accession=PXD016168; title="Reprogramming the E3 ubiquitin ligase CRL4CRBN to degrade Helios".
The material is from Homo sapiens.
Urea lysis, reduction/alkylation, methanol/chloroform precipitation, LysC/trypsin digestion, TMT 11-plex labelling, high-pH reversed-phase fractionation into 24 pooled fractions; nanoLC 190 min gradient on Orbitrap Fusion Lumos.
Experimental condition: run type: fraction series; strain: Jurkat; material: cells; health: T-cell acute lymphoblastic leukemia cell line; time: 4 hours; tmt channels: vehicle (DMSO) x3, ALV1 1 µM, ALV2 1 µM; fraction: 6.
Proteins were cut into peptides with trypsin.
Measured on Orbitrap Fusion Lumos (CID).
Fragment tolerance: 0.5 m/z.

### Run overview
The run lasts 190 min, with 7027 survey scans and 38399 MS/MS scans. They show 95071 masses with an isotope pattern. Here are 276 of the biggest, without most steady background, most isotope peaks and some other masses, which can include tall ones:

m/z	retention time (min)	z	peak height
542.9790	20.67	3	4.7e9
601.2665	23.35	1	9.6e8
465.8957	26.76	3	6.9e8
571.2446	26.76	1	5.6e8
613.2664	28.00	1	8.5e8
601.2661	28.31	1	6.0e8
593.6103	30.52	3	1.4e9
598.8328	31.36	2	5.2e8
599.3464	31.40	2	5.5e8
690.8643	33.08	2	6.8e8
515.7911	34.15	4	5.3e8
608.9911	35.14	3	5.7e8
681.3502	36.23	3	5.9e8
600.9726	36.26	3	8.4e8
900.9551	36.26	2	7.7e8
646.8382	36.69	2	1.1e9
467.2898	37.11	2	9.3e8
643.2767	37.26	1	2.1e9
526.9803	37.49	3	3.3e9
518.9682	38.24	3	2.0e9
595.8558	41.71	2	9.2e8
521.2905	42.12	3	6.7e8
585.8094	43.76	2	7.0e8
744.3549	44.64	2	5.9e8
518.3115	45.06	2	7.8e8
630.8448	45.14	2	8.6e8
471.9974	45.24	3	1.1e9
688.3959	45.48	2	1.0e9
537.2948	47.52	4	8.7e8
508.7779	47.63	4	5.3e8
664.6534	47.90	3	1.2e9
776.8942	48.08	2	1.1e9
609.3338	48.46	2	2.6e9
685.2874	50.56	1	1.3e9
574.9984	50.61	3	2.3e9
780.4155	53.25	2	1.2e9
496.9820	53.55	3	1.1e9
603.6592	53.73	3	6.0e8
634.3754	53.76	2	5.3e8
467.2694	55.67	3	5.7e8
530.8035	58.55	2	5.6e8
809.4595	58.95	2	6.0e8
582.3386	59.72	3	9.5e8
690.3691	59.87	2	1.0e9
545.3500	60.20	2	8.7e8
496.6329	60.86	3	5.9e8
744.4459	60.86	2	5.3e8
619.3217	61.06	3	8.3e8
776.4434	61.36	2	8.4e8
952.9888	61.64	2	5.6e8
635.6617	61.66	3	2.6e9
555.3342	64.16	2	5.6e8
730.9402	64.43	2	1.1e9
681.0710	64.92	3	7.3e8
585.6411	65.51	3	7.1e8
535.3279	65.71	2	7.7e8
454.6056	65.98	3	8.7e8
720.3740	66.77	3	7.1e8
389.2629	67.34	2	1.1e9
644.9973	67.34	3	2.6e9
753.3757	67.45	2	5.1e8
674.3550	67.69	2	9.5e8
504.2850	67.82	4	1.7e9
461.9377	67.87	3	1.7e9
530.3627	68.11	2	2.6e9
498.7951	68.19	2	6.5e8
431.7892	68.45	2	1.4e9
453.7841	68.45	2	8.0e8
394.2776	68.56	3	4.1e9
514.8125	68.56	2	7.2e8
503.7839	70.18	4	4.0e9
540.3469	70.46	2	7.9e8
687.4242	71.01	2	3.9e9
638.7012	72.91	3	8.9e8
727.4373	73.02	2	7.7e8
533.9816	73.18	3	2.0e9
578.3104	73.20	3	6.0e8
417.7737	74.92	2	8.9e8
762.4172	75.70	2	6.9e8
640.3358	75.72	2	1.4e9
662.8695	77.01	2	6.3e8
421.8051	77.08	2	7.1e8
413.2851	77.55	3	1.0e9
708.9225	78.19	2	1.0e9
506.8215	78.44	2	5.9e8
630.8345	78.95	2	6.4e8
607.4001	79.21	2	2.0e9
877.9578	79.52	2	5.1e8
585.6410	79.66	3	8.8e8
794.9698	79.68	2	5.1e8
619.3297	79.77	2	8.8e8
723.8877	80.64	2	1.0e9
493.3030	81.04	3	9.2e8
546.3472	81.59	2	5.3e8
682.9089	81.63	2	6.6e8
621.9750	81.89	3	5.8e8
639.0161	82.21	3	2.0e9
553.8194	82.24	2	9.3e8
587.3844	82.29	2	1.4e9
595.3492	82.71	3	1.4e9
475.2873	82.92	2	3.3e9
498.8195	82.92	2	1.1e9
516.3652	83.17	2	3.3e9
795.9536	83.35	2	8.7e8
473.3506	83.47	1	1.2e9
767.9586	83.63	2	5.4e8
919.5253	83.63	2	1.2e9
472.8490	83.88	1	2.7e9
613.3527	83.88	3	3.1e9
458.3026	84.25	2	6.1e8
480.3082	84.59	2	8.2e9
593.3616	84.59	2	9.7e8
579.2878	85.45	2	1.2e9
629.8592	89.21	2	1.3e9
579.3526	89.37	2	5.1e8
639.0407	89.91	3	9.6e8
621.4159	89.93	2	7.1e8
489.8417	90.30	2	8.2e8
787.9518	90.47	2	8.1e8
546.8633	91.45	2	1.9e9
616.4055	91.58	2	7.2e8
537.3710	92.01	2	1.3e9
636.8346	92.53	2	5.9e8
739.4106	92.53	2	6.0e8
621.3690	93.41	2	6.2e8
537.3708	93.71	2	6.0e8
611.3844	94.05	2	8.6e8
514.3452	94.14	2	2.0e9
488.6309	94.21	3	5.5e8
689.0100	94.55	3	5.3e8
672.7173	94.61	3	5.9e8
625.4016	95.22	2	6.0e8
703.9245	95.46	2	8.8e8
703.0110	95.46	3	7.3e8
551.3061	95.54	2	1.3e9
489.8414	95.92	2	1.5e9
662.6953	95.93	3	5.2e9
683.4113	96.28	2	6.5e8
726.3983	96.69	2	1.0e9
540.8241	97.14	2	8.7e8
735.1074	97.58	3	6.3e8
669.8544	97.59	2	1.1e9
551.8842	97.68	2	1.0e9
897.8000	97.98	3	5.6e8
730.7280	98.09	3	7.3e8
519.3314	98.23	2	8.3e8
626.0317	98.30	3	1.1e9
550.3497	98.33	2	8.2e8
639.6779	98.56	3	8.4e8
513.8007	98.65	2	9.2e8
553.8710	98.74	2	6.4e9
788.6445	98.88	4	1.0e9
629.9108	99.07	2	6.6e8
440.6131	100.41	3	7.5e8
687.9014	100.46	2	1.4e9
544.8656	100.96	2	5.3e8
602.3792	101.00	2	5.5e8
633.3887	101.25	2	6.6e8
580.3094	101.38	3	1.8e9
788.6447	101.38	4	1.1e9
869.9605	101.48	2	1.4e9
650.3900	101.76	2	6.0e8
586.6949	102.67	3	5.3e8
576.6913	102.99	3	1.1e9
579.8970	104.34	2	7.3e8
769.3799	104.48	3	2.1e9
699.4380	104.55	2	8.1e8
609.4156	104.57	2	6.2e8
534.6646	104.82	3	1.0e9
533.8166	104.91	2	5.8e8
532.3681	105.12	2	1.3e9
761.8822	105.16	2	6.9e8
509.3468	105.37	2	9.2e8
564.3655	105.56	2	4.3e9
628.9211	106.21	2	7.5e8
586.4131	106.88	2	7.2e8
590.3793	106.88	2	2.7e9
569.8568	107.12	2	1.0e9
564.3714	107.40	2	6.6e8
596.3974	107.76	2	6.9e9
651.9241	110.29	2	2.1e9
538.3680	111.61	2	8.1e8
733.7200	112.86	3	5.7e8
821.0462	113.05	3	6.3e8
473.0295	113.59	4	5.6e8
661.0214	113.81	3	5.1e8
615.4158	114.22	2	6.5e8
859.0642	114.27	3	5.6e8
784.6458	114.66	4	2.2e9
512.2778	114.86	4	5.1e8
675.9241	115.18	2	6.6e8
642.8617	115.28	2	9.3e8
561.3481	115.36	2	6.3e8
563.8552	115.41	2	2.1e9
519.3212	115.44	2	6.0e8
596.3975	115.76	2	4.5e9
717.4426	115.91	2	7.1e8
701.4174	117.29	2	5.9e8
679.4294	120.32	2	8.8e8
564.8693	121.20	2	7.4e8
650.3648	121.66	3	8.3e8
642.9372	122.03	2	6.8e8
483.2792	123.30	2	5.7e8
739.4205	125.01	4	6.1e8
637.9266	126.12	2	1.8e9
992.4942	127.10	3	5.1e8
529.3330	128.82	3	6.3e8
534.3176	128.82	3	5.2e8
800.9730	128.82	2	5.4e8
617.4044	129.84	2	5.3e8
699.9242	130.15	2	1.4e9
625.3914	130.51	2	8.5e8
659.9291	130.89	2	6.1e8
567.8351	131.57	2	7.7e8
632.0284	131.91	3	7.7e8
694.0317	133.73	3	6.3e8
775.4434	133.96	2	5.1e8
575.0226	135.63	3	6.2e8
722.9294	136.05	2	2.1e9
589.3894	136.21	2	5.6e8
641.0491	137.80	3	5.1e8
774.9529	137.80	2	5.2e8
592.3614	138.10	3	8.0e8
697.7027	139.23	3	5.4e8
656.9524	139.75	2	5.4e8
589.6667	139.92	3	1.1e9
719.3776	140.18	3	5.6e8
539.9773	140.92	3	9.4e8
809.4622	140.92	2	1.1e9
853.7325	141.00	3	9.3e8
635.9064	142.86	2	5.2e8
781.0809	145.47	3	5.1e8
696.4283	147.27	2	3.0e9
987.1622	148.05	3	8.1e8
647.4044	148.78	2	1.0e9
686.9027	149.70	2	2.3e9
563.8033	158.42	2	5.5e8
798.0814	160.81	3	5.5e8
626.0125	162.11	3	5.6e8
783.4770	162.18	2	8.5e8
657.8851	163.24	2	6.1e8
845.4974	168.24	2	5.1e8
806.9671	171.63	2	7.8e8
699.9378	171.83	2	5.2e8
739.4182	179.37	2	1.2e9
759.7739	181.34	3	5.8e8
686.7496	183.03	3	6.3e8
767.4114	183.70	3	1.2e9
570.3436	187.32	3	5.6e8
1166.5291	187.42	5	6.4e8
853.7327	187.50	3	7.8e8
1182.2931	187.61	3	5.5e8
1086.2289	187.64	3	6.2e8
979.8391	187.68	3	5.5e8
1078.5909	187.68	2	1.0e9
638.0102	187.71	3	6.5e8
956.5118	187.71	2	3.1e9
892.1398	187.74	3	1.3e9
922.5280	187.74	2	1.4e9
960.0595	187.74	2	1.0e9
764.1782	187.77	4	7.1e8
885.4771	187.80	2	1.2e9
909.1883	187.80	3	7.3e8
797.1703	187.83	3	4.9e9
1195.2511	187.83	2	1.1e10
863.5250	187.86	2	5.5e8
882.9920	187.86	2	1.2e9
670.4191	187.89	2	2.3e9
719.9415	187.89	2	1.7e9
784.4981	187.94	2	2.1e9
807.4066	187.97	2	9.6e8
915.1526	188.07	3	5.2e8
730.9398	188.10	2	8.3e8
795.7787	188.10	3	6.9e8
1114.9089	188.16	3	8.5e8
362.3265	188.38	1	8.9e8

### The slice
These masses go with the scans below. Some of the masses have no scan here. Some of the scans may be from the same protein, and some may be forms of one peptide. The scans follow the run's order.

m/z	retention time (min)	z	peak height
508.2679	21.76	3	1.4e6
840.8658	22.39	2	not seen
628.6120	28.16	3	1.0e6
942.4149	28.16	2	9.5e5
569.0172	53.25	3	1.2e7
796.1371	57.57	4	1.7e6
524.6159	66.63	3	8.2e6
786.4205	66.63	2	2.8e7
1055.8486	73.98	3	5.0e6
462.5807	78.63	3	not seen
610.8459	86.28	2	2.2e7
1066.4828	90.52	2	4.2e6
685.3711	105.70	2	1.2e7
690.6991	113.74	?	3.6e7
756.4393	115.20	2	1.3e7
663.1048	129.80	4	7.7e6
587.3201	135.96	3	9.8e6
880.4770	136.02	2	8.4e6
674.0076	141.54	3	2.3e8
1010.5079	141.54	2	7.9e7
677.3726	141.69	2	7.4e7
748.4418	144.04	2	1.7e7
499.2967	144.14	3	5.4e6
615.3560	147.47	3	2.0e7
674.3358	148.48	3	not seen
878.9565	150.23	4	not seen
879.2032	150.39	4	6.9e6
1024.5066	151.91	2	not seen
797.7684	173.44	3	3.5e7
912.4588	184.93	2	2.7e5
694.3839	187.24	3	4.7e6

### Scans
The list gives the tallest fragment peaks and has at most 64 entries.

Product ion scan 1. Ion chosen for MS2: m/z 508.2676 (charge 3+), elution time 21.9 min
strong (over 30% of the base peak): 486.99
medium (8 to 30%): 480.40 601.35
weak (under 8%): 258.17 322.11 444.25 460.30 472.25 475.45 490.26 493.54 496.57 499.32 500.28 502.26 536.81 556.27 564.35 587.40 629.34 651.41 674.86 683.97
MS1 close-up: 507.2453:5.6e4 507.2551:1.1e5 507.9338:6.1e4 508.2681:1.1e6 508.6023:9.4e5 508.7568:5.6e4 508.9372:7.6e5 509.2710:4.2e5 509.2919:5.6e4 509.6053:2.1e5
Proposed sequence: (tmt)-RPYPTDLEM(ox)R
ID confidence: very likely, 90%
Protein: Mediator of RNA polymerase II transcription subunit 4 (MED4, Q9NPJ6)
Ions assigned:
y2 322.11
y4 564.35
b6++ 480.40
b8++ 601.35
prec-H2O+++ 502.26

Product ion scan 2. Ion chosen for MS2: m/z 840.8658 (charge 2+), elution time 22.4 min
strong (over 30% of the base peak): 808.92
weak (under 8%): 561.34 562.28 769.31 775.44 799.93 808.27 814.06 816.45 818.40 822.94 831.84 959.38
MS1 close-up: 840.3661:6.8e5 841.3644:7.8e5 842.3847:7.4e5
Proposed sequence: (tmt)-EM(ox)SEYC(cam)STLC(cam)R
ID confidence: toss-up, 60%
Alternative assignments: another sequence or form [toss-up, 40%]
Protein: Caspase-2 (CASP2, P42575), if the peptide is right
Ions assigned: -

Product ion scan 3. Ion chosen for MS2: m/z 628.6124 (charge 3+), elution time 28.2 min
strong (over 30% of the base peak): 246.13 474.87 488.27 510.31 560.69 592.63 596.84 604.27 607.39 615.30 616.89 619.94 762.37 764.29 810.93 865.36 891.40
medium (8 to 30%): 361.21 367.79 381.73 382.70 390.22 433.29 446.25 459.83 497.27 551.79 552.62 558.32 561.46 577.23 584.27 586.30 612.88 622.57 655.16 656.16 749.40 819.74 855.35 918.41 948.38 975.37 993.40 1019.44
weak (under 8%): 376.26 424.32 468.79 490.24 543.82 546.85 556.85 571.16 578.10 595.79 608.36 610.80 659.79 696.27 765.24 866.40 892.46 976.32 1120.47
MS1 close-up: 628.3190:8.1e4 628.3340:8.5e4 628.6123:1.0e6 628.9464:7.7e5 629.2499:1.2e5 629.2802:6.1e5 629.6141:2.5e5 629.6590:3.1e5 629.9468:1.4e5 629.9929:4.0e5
Proposed sequence: (tmt)-C(cam)PAGFEGATC(cam)ENDAR
ID confidence: near certain, 99%
Protein: Neurogenic locus notch homolog protein 1 (NOTCH1, P46531)
Ions assigned:
y2 246.13
y3 361.21
y5 604.27
y6 764.29
y7 865.36
y7++ 433.29
y8++ 468.79
y9 993.40
y9++ 497.27
b1 390.22
b3 558.32
b4 615.30
b5++ 381.73
b6 891.40
b6++ 446.25
b7 948.38
b7++ 474.87
b8 1019.44
b8++ 510.31
b9 1120.47
b9++ 560.69
b13++ 819.74
b14++ 855.35
y5-H2O 586.30
y7-H2O++ 424.32
y8-H2O 918.41
y8-H2O++ 459.83
y9-H2O 975.37
b9-H2O++ 551.79
b11-H2O++ 696.27
b13-H2O++ 810.93
b5 or b12++ 762.37
prec-H2O+++ 622.57
y6 isotope 765.24
y7 isotope 866.40
b6 isotope 892.46

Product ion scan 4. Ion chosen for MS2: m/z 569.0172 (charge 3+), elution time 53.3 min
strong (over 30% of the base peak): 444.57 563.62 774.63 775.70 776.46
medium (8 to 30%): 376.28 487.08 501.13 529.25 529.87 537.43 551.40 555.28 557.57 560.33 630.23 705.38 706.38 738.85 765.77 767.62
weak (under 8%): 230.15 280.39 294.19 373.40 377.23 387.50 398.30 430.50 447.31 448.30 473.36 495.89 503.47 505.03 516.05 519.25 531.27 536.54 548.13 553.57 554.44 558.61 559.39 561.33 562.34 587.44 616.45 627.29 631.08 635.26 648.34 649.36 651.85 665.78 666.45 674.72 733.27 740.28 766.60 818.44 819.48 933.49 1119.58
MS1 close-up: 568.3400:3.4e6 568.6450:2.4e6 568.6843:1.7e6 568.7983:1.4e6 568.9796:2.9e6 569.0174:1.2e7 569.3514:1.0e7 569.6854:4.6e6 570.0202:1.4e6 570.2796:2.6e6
Proposed sequence: (tmt)-K(tmt)WNLGSNAK(tmt)
ID confidence: near certain, 98%
Protein: T-cell surface glycoprotein CD3 gamma chain (CD3G, P09693)
Ions assigned:
y1 376.28
y2 447.31
y4 648.34
y5 705.38
y6 818.44
b1 587.44
b3++ 444.57
b4++ 501.13
b5++ 529.25
b7++ 630.23
a1 559.39
y1 isotope 377.23

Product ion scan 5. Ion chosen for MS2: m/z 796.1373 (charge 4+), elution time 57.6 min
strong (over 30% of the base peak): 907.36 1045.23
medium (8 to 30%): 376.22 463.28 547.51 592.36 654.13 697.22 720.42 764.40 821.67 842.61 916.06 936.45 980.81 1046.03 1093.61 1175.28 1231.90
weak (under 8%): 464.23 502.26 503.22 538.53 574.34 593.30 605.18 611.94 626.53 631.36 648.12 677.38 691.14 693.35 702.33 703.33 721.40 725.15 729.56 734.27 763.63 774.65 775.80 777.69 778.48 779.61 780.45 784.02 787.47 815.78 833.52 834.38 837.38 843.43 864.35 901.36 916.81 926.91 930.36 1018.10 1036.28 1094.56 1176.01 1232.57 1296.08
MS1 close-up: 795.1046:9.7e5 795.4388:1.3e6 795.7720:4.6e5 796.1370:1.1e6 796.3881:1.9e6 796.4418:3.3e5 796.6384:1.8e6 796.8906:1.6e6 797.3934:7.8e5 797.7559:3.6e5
Proposed sequence: (tmt)-LPQQDHTTTTDSEM(ox)EEPYLQESK(tmt)
ID confidence: near certain, 99%
Protein: Polyhomeotic-like protein 2 (PHC2, Q8IXK0)
Ions assigned:
y1 376.22
y2 463.28
y3 592.36
y4 720.42
y5 833.52
y7 1093.61
y7++ 547.51
b13++ 842.61
b14++ 916.06
b15++ 980.81
b16++ 1045.23
b18++ 1175.28
b19++ 1231.90
y3-H2O 574.34
y2 isotope 464.23
y3 isotope 593.30
y4 isotope 721.40
y5 isotope 834.38
y7 isotope 1094.56

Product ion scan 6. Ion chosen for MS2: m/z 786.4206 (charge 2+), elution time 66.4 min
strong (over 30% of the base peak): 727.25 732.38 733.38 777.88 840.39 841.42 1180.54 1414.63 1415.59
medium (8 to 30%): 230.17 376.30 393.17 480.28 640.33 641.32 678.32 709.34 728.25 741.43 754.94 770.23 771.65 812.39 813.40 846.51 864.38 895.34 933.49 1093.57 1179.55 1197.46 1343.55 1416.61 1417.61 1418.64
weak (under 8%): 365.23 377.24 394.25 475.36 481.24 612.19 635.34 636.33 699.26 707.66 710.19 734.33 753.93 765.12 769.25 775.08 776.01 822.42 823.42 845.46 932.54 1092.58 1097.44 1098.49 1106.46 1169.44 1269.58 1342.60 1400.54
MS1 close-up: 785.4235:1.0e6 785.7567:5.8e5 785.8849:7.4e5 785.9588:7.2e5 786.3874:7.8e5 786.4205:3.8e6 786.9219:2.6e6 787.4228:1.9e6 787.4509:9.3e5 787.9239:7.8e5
Proposed sequence: (tmt)-YSC(cam)SLPC(cam)VK(tmt)
ID confidence: near certain, 99%
Protein: Box C/D snoRNA protein 1 (ZNHIT6, Q9NWK9)
Ions assigned:
y1 376.30
y2 475.36
y3 635.34
y4 732.38
y5 845.46
y6 932.54
y7 1092.58
y8 1179.55
b1 393.17
b2 480.28
b3 640.33
b4 727.25
b5 840.39
b7 1097.44
b4-H2O 709.34
b5-H2O 822.42
a1 365.23
a3 612.19
a4 699.26
a5 812.39
y1 isotope 377.24
b2 isotope 481.24
b4-H2O isotope 710.19

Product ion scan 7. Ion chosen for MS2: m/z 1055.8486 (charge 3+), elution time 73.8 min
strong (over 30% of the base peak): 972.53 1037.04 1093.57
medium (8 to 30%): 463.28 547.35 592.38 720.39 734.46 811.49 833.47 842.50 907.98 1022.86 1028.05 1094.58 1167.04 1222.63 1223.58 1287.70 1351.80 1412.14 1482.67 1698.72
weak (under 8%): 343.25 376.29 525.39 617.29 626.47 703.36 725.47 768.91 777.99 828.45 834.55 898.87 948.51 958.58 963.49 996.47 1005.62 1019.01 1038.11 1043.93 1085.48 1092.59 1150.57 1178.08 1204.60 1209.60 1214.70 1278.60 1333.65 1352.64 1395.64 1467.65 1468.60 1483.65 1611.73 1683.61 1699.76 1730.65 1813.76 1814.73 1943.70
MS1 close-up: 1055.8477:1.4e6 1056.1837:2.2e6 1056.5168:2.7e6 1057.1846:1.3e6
Relative to scan 5, this peptide measures about 16.00 Da lighter. Recurring here: scan 5's b13++, y1, y2, y3, y4, y5, y7 and y7++. Moved by the same mass, divided by the ion's charge: scan 5's b15++ to 972.53, b16++ to 1037.04, b18++ to 1167.04.
Proposed sequence: (tmt)-LPQQDHTTTTDSEMEEPYLQESK(tmt)
ID confidence: near certain, 99%
Protein: Polyhomeotic-like protein 2 (PHC2, Q8IXK0)
Ions assigned:
y1 376.29
y2 463.28
y3 592.38
y4 720.39
y5 833.47
y6 996.47
y7 1093.57
y7++ 547.35
y8 1222.63
y9 1351.80
y10 1482.67
y11 1611.73
y12 1698.72
y13 1813.76
y18++ 1178.08
y22++ 1412.14
b1 343.25
b5 811.49
b6 948.51
b7++ 525.39
b8 1150.57
b9++ 626.47
b11 1467.65
b11++ 734.46
b12++ 777.99
b13++ 842.50
b15++ 972.53
b16++ 1037.04
b17++ 1085.48
b18++ 1167.04
b20++ 1287.70
b22++ 1395.64
y4-NH3 703.36
y8-H2O 1204.60
y9-H2O 1333.65
b11-H2O++ 725.47
b12-H2O++ 768.91
b15-H2O++ 963.49
b16-H2O++ 1028.05
b19-H2O++ 1214.70
b20-H2O++ 1278.60
y5 isotope 834.55
y7 isotope 1094.58
b11 isotope 1468.60
y10 isotope 1483.65
y12 isotope 1699.76

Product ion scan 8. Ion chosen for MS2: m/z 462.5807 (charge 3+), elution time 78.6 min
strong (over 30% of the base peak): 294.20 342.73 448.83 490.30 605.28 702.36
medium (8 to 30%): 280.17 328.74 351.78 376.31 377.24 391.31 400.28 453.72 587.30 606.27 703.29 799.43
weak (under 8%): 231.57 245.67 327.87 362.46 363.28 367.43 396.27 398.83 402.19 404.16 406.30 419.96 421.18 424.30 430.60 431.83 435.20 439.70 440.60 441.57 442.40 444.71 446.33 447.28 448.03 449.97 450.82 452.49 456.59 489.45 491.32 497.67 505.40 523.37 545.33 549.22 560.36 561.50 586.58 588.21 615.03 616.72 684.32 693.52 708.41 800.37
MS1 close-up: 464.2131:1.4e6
Proposed sequence: (tmt)-M(ox)LPPPPM(ox)WR
ID confidence: near certain, 99%
Protein: RNA-binding protein with serine-rich domain 1 (RNPS1, Q15287)
Ions assigned:
y4 605.28
y5 702.36
y5++ 351.78
y6 799.43
y6++ 400.28
y7++ 448.83
y8++ 505.40
b1 377.24
b2 490.30
b3 587.30
b4 684.32
b4++ 342.73
b5++ 391.31
b3++ or y4-H2O++ 294.20
b2 isotope 491.32
b3 isotope 588.21
y4 isotope 606.27
y5 isotope 703.29
y6 isotope 800.37

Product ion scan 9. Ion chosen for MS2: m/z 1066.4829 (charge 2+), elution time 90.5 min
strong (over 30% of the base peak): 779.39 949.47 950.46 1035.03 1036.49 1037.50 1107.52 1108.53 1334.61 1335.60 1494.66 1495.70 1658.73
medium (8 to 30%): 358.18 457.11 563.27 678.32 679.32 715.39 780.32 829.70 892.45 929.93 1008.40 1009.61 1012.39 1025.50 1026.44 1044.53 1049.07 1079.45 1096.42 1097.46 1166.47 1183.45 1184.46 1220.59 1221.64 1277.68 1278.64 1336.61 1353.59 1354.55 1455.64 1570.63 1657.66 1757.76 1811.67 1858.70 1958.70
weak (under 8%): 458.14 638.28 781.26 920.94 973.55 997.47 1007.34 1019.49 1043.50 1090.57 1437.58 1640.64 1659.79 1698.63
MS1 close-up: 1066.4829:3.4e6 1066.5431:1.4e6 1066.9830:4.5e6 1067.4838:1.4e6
Proposed sequence: no confident match

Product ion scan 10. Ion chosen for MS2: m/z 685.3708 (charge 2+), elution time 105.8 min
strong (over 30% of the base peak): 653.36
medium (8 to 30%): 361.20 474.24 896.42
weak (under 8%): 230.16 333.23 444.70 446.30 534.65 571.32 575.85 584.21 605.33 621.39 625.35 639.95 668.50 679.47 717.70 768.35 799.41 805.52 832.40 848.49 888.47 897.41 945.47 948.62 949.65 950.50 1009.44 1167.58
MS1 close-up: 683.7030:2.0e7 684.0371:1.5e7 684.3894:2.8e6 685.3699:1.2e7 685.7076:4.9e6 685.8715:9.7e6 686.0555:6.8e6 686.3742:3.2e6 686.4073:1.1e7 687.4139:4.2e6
Compared with scan 8, this peptide measures about 15.99 Da lighter. Shared peaks include scan 8's y6. Shifted by that mass: scan 8's b2 to 474.24, b3 to 571.32.
Proposed sequence: (tmt)-MLPPPPM(ox)WR
ID confidence: near certain, 99%
Protein: RNA-binding protein with serine-rich domain 1 (RNPS1, Q15287)
Ions assigned:
y6 799.41
y7 896.42
b2 474.24
b3 571.32
a1 333.23
a2 446.30
y2 or b1 361.20
y7 isotope 897.41

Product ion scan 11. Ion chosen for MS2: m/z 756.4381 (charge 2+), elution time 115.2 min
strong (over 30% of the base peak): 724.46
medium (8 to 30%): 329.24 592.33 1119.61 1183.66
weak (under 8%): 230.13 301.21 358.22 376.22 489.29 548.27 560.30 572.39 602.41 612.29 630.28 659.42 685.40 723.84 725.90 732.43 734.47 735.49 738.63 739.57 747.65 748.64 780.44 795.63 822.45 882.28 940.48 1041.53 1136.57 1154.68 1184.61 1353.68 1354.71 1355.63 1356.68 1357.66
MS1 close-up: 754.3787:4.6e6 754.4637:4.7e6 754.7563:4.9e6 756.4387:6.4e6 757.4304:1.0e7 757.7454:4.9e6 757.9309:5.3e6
Proposed sequence: (tmt)-VPGFM(ox)YPVK(tmt)
ID confidence: near certain, 99%
Protein: ATP-dependent RNA helicase DHX30 (DHX30, Q7L2E3)
Ions assigned:
y1 376.22
y3 572.39
y4 735.49
y8 1183.66
y8++ 592.33
b1 329.24
b6 940.48
b8 1136.57
b8-NH3 1119.61
a1 301.21
prec-H2O++ 747.65
y8 isotope 1184.61

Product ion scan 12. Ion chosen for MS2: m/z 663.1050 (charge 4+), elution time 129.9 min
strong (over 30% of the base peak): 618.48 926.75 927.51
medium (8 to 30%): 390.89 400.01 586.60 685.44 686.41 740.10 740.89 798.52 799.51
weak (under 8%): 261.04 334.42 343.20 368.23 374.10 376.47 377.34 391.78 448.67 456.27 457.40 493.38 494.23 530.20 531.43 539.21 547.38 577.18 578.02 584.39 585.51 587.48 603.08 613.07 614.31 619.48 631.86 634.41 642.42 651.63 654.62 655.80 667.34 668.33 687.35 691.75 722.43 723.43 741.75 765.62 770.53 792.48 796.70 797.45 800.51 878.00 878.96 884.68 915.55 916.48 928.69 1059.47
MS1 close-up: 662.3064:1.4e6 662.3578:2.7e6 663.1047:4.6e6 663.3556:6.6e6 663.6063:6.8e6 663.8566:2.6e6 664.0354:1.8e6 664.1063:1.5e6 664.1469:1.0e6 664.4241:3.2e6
Proposed sequence: (tmt)-LLQTLPYLPSC(cam)AVQC(cam)HVGHAR
ID confidence: near certain, 99%
Protein: SAC3 domain-containing protein 1 (SAC3D1, A6NKF1)
Ions assigned:
y13++ 740.10
y16++ 926.75
b1 343.20
b2 456.27
b3 584.39
b4 685.44
b5 798.52
b5++ 400.01
b8++ 586.60
b4-H2O 667.34
b2 isotope 457.40
b3 isotope 585.51
b4 isotope 686.41

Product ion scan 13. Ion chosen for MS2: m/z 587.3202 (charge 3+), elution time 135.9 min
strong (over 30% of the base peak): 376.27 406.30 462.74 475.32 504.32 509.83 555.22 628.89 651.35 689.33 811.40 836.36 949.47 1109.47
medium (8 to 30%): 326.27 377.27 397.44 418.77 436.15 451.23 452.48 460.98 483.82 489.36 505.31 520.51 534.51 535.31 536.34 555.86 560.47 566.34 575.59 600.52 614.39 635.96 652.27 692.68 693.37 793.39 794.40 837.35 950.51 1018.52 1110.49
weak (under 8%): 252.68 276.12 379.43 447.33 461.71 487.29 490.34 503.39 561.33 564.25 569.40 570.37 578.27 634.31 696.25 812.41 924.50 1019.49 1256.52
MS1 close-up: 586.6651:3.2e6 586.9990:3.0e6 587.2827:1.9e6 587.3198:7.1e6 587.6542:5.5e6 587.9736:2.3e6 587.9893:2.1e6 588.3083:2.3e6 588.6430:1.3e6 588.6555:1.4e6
Proposed sequence: (tmt)-TGDSVFLC(cam)FQK(tmt)
ID confidence: near certain, 99%
Protein: Ras-related protein Rab-28 (RAB28, P51157)
Ions assigned:
y1 376.27
y2 504.32
y2++ 252.68
y3 651.35
y3++ 326.27
y4 811.40
y4++ 406.30
y5 924.50
y5++ 462.74
y6++ 536.34
b3 503.39
b5 689.33
b6 836.36
b6++ 418.77
b7 949.47
b8 1109.47
b8++ 555.22
b9 1256.52
b9++ 628.89
b10++ 692.68
y2-NH3 487.29
y3-NH3 634.31
y4-H2O 793.39
b7++ or a3 475.32
y1 isotope 377.27
y2 isotope 505.31
y3 isotope 652.27
y4 isotope 812.41
b6 isotope 837.35
b7 isotope 950.51
b8 isotope 1110.49

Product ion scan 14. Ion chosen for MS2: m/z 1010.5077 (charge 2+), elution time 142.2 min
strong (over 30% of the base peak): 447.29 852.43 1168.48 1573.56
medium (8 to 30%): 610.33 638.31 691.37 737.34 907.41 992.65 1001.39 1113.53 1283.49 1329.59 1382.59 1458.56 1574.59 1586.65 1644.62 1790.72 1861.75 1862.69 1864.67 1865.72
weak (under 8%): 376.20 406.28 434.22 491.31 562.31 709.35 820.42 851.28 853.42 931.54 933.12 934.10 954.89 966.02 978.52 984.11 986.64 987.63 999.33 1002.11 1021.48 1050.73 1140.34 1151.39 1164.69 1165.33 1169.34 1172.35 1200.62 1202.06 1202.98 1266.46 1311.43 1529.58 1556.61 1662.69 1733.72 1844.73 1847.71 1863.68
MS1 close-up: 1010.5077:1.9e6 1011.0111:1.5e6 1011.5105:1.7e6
Proposed sequence: (tmt)-GFGFVDFNSEEDAK(tmt)
ID confidence: near certain, 99%
Protein: Nucleolin (NCL, P19338)
Ions assigned:
y1 376.20
y2 447.29
y3 562.31
y4 691.37
y5 820.42
y6 907.41
y7 1021.48
y8 1168.48
y9 1283.49
y10 1382.59
y11 1529.58
y12 1586.65
y13 1733.72
b2 434.22
b3 491.31
b4 638.31
b5 737.34
b6 852.43
b7 999.33
b8 1113.53
b9 1200.62
b10 1329.59
b11 1458.56
b12 1573.56
b13 1644.62
y9-NH3 1266.46
b10-H2O 1311.43
b12-NH3 1556.61
a2 406.28
a4 610.33
a5 709.35
prec-H2O++ 1001.39
b6 isotope 853.42
y8 isotope 1169.34
b12 isotope 1574.59

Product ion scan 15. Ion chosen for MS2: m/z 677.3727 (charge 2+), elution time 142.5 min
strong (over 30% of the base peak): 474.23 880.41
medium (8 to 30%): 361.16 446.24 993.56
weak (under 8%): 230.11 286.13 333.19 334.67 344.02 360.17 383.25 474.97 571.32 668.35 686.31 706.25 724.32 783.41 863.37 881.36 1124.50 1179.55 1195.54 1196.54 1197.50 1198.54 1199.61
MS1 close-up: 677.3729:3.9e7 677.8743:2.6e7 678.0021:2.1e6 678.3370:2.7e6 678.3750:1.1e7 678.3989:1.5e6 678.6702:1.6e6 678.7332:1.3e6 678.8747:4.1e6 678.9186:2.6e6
Relative to scan 10, this peptide measures about 16.00 Da lighter. Shared peaks include that scan's b2 and b3. Moved by the same mass: scan 10's y6 to 783.41, y7 to 880.41.
Proposed sequence: (tmt)-MLPPPPMWR
ID confidence: near certain, 99%
Protein: RNA-binding protein with serine-rich domain 1 (RNPS1, Q15287)
Ions assigned:
y5 686.31
y6 783.41
y7 880.41
b2 474.23
b3 571.32
b4 668.35
b8 1179.55
y7-NH3 863.37
a1 333.19
a2 446.24
y2 or b1 361.16
b7 or y8 993.56
y7 isotope 881.36

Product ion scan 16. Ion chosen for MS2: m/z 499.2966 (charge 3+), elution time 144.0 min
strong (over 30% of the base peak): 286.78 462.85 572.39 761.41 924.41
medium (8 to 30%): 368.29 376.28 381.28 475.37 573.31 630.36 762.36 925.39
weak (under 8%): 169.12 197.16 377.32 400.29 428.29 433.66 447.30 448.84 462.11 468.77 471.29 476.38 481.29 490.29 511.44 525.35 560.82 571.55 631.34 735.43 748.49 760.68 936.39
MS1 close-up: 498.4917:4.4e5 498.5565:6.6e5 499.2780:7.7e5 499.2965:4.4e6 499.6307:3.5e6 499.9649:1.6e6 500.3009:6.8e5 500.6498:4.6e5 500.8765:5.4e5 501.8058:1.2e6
Compared with scan 11, the neutral mass is about 15.99 Da lighter. The peaks in common include that scan's y1, y3 and y4. Moved by the same mass: scan 11's b6 to 924.41.
Proposed sequence: (tmt)-VPGFMYPVK(tmt)
ID confidence: near certain, 98%
Protein: ATP-dependent RNA helicase DHX30 (DHX30, Q7L2E3)
Ions assigned:
y1 376.28
y2 475.37
y3 572.39
y3++ 286.78
y4 735.43
y4++ 368.29
b4 630.36
b5 761.41
b5++ 381.28
b6 924.41
b6++ 462.85
b7++ 511.44
b8++ 560.82
y1 isotope 377.32
y2 isotope 476.38
y3 isotope 573.31
b4 isotope 631.34
b5 isotope 762.36
b6 isotope 925.39

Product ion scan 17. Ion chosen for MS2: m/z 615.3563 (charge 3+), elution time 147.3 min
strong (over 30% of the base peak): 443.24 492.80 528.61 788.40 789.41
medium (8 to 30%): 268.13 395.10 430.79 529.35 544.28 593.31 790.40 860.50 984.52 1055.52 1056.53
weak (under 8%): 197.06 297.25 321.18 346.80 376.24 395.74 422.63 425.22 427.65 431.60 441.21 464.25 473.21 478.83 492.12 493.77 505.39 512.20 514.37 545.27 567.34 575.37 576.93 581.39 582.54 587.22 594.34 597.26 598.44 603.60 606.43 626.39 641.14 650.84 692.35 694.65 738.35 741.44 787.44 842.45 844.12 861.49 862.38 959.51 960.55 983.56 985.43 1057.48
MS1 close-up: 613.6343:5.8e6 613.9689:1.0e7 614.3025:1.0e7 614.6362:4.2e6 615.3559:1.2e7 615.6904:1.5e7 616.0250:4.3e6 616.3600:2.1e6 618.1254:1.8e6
Proposed sequence: (tmt)-GWAPFPVAPVPAHLR
ID confidence: near certain, 99%
Protein: E3 ubiquitin-protein ligase makorin-3 (MKRN3, Q13064)
Ions assigned:
y5 593.31
y5++ 297.25
y6 692.35
y7 789.41
y7++ 395.10
y8 860.50
y8++ 430.79
y9 959.51
b3 544.28
b5 788.40
b6++ 443.24
b7 984.52
b7++ 492.80
b8 1055.52
b9++ 576.93
y5-H2O 575.37
b8++ or y10++ 528.61
b3 isotope 545.27
y5 isotope 594.34
y7 isotope 790.40
y8 isotope 861.49
y9 isotope 960.55
b7 isotope 985.43

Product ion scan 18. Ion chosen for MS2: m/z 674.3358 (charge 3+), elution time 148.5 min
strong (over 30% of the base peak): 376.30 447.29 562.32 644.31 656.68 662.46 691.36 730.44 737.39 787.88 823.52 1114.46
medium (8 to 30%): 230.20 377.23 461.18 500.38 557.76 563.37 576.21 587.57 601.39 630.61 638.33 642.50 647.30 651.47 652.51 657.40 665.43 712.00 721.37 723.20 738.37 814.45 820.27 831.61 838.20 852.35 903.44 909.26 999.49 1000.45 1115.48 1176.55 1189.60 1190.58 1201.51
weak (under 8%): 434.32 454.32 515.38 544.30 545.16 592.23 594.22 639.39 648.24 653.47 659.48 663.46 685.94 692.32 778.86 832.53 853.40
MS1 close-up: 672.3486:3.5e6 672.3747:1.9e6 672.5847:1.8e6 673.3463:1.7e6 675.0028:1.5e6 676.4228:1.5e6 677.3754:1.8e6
Against scan 14, this peptide measures about 0.98 Da heavier. Shared peaks include that scan's b5, b6, b7, y1, y2, y3, y4 and y5.
Proposed sequence: (tmt)-GFGFVDFN(deam)SEEDAK(tmt)
ID confidence: near certain, 98%
Protein: Nucleolin (NCL, P19338)
Ions assigned:
y1 376.30
y2 447.29
y3 562.32
y4 691.36
y5 820.27
y6++ 454.32
b2 434.32
b4 638.33
b5 737.39
b6 852.35
b7 999.49
b7++ 500.38
b8 1114.46
b8++ 557.76
b9 1201.51
b9++ 601.39
b11++ 730.44
b12++ 787.88
b13++ 823.52
y3-H2O 544.30
y8-H2O++ 576.21
b9-H2O++ 592.23
b11-H2O++ 721.37
b12-H2O++ 778.86
b13-H2O++ 814.45
y1 isotope 377.23
y3 isotope 563.37
b4 isotope 639.39
b5 isotope 738.37
b6 isotope 853.40
b7 isotope 1000.45
b8 isotope 1115.48

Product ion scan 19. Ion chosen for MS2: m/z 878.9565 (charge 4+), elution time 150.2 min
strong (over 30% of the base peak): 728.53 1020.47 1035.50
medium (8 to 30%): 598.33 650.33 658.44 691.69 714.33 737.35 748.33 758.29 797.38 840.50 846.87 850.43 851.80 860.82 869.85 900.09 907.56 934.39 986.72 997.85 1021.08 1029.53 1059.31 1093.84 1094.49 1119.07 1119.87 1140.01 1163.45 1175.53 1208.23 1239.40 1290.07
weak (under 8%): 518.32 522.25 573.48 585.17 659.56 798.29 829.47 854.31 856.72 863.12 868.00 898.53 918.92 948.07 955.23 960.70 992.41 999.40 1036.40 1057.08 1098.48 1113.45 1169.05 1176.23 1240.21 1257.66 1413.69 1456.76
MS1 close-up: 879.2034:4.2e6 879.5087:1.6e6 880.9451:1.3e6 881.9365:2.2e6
Proposed sequence: (tmt)-DGPVC(cam)LQVK(tmt)PC(cam)TPEFYQTHFQLAYR
ID confidence: near certain, 99%
Protein: Caspase-2 (CASP2, P42575)
Ions assigned:
y4 522.25
y5 650.33
y6 797.38
y7 934.39
y8 1035.50
y8++ 518.32
y9 1163.45
y11++ 737.35
y13++ 850.43
y16++ 1029.53
y17++ 1208.23
y18++ 1257.66
b4 598.33
b5 758.29
b7 999.40
b8 1098.48
b9++ 728.53
b12++ 907.56
b14++ 1020.47
b15++ 1094.49
b16++ 1175.53
b18++ 1290.07
b21+++ 997.85
b23+++ 1059.31
y11-NH3 1456.76
b12-H2O++ 898.53
y6 isotope 798.29
y8 isotope 1036.40

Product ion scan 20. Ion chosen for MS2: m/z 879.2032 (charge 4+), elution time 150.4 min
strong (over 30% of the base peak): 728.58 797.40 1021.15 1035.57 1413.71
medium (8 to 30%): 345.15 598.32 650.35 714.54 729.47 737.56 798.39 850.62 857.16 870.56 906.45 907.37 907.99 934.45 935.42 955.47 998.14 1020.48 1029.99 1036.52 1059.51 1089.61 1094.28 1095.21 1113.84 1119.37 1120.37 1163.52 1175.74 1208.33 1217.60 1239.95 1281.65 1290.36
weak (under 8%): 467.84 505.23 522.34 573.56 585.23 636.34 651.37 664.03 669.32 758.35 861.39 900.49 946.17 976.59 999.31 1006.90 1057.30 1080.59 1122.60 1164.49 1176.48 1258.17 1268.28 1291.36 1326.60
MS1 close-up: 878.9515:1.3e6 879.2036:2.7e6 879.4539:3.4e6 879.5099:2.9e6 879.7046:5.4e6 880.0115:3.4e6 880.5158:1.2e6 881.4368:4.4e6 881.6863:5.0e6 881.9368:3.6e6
Proposed sequence: (tmt)-DGPVC(cam)LQVK(tmt)PC(cam)TPEFYQTHFQLAYR isolated at M+1
ID confidence: near certain, 99%
Protein: Caspase-2 (CASP2, P42575)
Ions assigned:
y4 522.34
y5 650.35
y6 797.40
y7 934.45
y7++ 467.84
y8 1035.57
y9 1163.52
y10 1326.60
y10++ 664.03
y11++ 737.56
y13++ 850.62
y17++ 1208.33
b1 345.15
b4 598.32
b5 758.35
b9++ 728.58
b11++ 857.16
b12++ 907.99
b15++ 1094.28
b16++ 1175.74
b17++ 1239.95
b18++ 1290.36
b19+++ 906.45
b21+++ 998.14
b23+++ 1059.51
b24+++ 1113.84
y4-NH3 505.23
b8-H2O 1080.59
b14++ or y16-H2O++ 1020.48
b18-NH3++ or b18-H2O++ 1281.65
y5 isotope 651.37
y6 isotope 798.39
y7 isotope 935.42
y8 isotope 1036.52
y9 isotope 1164.49

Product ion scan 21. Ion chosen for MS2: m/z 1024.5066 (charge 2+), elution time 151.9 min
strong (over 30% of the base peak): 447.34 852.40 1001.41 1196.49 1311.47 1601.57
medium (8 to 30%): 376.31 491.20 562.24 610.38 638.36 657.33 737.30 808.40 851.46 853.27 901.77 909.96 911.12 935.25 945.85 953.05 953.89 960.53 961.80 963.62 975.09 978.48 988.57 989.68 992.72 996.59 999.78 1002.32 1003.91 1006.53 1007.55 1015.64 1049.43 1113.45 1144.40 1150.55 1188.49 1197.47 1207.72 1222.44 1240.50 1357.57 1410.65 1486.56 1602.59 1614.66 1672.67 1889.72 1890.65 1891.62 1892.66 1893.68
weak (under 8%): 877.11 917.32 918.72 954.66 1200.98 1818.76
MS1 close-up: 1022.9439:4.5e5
Relative to scan 14, the neutral mass is about 28.00 Da heavier. The peaks in common include that scan's b3, b4, b5, b6, b8, y1, y2 and y3. Shifted by that mass: that scan's b10 to 1357.57, b11 to 1486.56, b12 to 1601.57, b13 to 1672.67, y6 to 935.25.
Proposed sequence: (tmt)-GFGFVDFNS(fo)EEDAK(tmt)
ID confidence: very likely, 85%
Alternative assignments: another sequence or form [long shot, 15%]
Protein: Nucleolin (NCL, P19338)
Ions assigned:
y1 376.31
y2 447.34
y3 562.24
y6 935.25
y7 1049.43
y8 1196.49
y9 1311.47
y10 1410.65
y12 1614.66
b3 491.20
b4 638.36
b5 737.30
b6 852.40
b8 1113.45
b10 1357.57
b11 1486.56
b12 1601.57
b13 1672.67
y6-H2O 917.32
a4 610.38
prec-H2O++ 1015.64
b6 isotope 853.27
y8 isotope 1197.47
b12 isotope 1602.59

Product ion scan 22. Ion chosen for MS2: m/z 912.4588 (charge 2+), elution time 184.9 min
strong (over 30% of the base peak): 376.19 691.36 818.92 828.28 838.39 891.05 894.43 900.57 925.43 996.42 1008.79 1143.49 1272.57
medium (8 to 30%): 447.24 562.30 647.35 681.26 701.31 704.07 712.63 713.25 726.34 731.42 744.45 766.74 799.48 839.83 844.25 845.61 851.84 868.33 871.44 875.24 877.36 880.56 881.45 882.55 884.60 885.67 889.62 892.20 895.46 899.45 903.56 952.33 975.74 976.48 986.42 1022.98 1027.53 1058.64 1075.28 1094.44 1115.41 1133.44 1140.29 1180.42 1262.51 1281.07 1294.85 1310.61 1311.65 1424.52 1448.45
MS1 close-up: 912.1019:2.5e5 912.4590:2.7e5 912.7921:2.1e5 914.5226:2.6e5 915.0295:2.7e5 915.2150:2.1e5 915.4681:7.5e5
Proposed sequence: GYAFIEFASFEDAK(tmt)
ID confidence: near certain, 99%
Protein: Nucleolin (NCL, P19338)
Ions assigned:
y1 376.19
y2 447.24
y3 562.30
y4 691.36
y5 838.39
y6 925.43
y7 996.42
y8 1143.49
y9 1272.57
b6 681.26
b7 828.28
b8 899.45
b9 986.42
b10 1133.44
b11 1262.51
b13 1448.45
b8-H2O 881.45
b10-H2O 1115.41
prec-H2O++ 903.56
b8-H2O isotope 882.55

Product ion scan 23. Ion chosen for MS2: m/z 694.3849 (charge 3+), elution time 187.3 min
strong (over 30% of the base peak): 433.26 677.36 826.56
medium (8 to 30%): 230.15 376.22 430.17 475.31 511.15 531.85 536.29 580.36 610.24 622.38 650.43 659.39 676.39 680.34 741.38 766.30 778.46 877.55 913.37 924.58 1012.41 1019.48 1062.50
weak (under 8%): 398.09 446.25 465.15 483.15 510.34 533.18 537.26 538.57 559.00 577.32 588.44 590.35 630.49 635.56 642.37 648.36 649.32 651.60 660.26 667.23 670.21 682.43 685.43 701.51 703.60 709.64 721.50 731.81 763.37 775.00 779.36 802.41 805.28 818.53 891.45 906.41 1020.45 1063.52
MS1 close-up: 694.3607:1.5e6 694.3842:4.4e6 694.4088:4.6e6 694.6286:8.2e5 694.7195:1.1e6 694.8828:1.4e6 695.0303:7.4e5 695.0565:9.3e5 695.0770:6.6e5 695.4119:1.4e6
Proposed sequence: (tmt)-IAYVSQQPWVFSGTLR
ID confidence: near certain, 99%
Protein: ATP-binding cassette sub-family C member 4 (ABCC4, O15439)
Ions assigned:
y4 446.25
y5 533.18
y6 680.34
y8++ 483.15
y9 1062.50
y9++ 531.85
y12++ 703.60
b3 577.32
b4 676.39
b5 763.37
b6 891.45
b7 1019.48
b10++ 701.51
b11++ 775.00
b12++ 818.53
b7 isotope 1020.45
y9 isotope 1063.52

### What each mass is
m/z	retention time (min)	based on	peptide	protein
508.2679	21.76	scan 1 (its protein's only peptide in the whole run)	(tmt)-RPYPTDLEM(ox)R	MED4 (rests on one peptide)
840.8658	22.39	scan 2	(tmt)-EM(ox)SEYC(cam)STLC(cam)R (uncertain)	CASP2, if the peptide is right
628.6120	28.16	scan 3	(tmt)-C(cam)PAGFEGATC(cam)ENDAR	NOTCH1
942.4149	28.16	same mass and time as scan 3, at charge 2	(tmt)-C(cam)PAGFEGATC(cam)ENDAR	NOTCH1
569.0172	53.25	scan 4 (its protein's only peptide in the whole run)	(tmt)-K(tmt)WNLGSNAK(tmt)	CD3G (rests on one peptide)
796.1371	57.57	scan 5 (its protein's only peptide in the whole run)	(tmt)-LPQQDHTTTTDSEM(ox)EEPYLQESK(tmt)	PHC2 (rests on one peptide)
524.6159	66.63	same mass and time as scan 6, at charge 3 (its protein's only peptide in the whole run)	(tmt)-YSC(cam)SLPC(cam)VK(tmt)	ZNHIT6 (rests on one peptide)
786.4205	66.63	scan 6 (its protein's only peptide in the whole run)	(tmt)-YSC(cam)SLPC(cam)VK(tmt)	ZNHIT6 (rests on one peptide)
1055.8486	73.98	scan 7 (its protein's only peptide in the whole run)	(tmt)-LPQQDHTTTTDSEMEEPYLQESK(tmt)	PHC2 (rests on one peptide)
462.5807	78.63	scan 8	(tmt)-M(ox)LPPPPM(ox)WR	RNPS1
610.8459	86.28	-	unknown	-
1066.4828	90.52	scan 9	unknown	-
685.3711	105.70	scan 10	(tmt)-MLPPPPM(ox)WR	RNPS1
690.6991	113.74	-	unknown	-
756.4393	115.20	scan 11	(tmt)-VPGFM(ox)YPVK(tmt)	DHX30
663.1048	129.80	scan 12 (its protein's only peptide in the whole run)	(tmt)-LLQTLPYLPSC(cam)AVQC(cam)HVGHAR	SAC3D1 (rests on one peptide)
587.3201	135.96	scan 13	(tmt)-TGDSVFLC(cam)FQK(tmt)	RAB28
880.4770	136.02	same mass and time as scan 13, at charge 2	(tmt)-TGDSVFLC(cam)FQK(tmt)	RAB28
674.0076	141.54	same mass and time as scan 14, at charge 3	(tmt)-GFGFVDFNSEEDAK(tmt)	NCL
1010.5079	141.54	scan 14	(tmt)-GFGFVDFNSEEDAK(tmt)	NCL
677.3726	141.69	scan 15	(tmt)-MLPPPPMWR	RNPS1
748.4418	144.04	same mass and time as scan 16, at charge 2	(tmt)-VPGFMYPVK(tmt)	DHX30
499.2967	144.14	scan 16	(tmt)-VPGFMYPVK(tmt)	DHX30
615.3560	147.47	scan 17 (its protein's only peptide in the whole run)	(tmt)-GWAPFPVAPVPAHLR	MKRN3 (rests on one peptide)
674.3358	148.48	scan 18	(tmt)-GFGFVDFN(deam)SEEDAK(tmt)	NCL
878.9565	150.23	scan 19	(tmt)-DGPVC(cam)LQVK(tmt)PC(cam)TPEFYQTHFQLAYR	CASP2
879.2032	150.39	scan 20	(tmt)-DGPVC(cam)LQVK(tmt)PC(cam)TPEFYQTHFQLAYR isolated at M+1	CASP2
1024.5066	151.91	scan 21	(tmt)-GFGFVDFNS(fo)EEDAK(tmt)	NCL
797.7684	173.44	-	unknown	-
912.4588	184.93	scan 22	GYAFIEFASFEDAK(tmt)	NCL
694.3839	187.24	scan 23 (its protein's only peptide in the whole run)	(tmt)-IAYVSQQPWVFSGTLR	ABCC4 (rests on one peptide)

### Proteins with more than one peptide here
- Scans 14, 18, 21 and 22: 2 peptides of Nucleolin (NCL, P19338). These scans cover residues 524-537 and 611-624 of its 710 residues.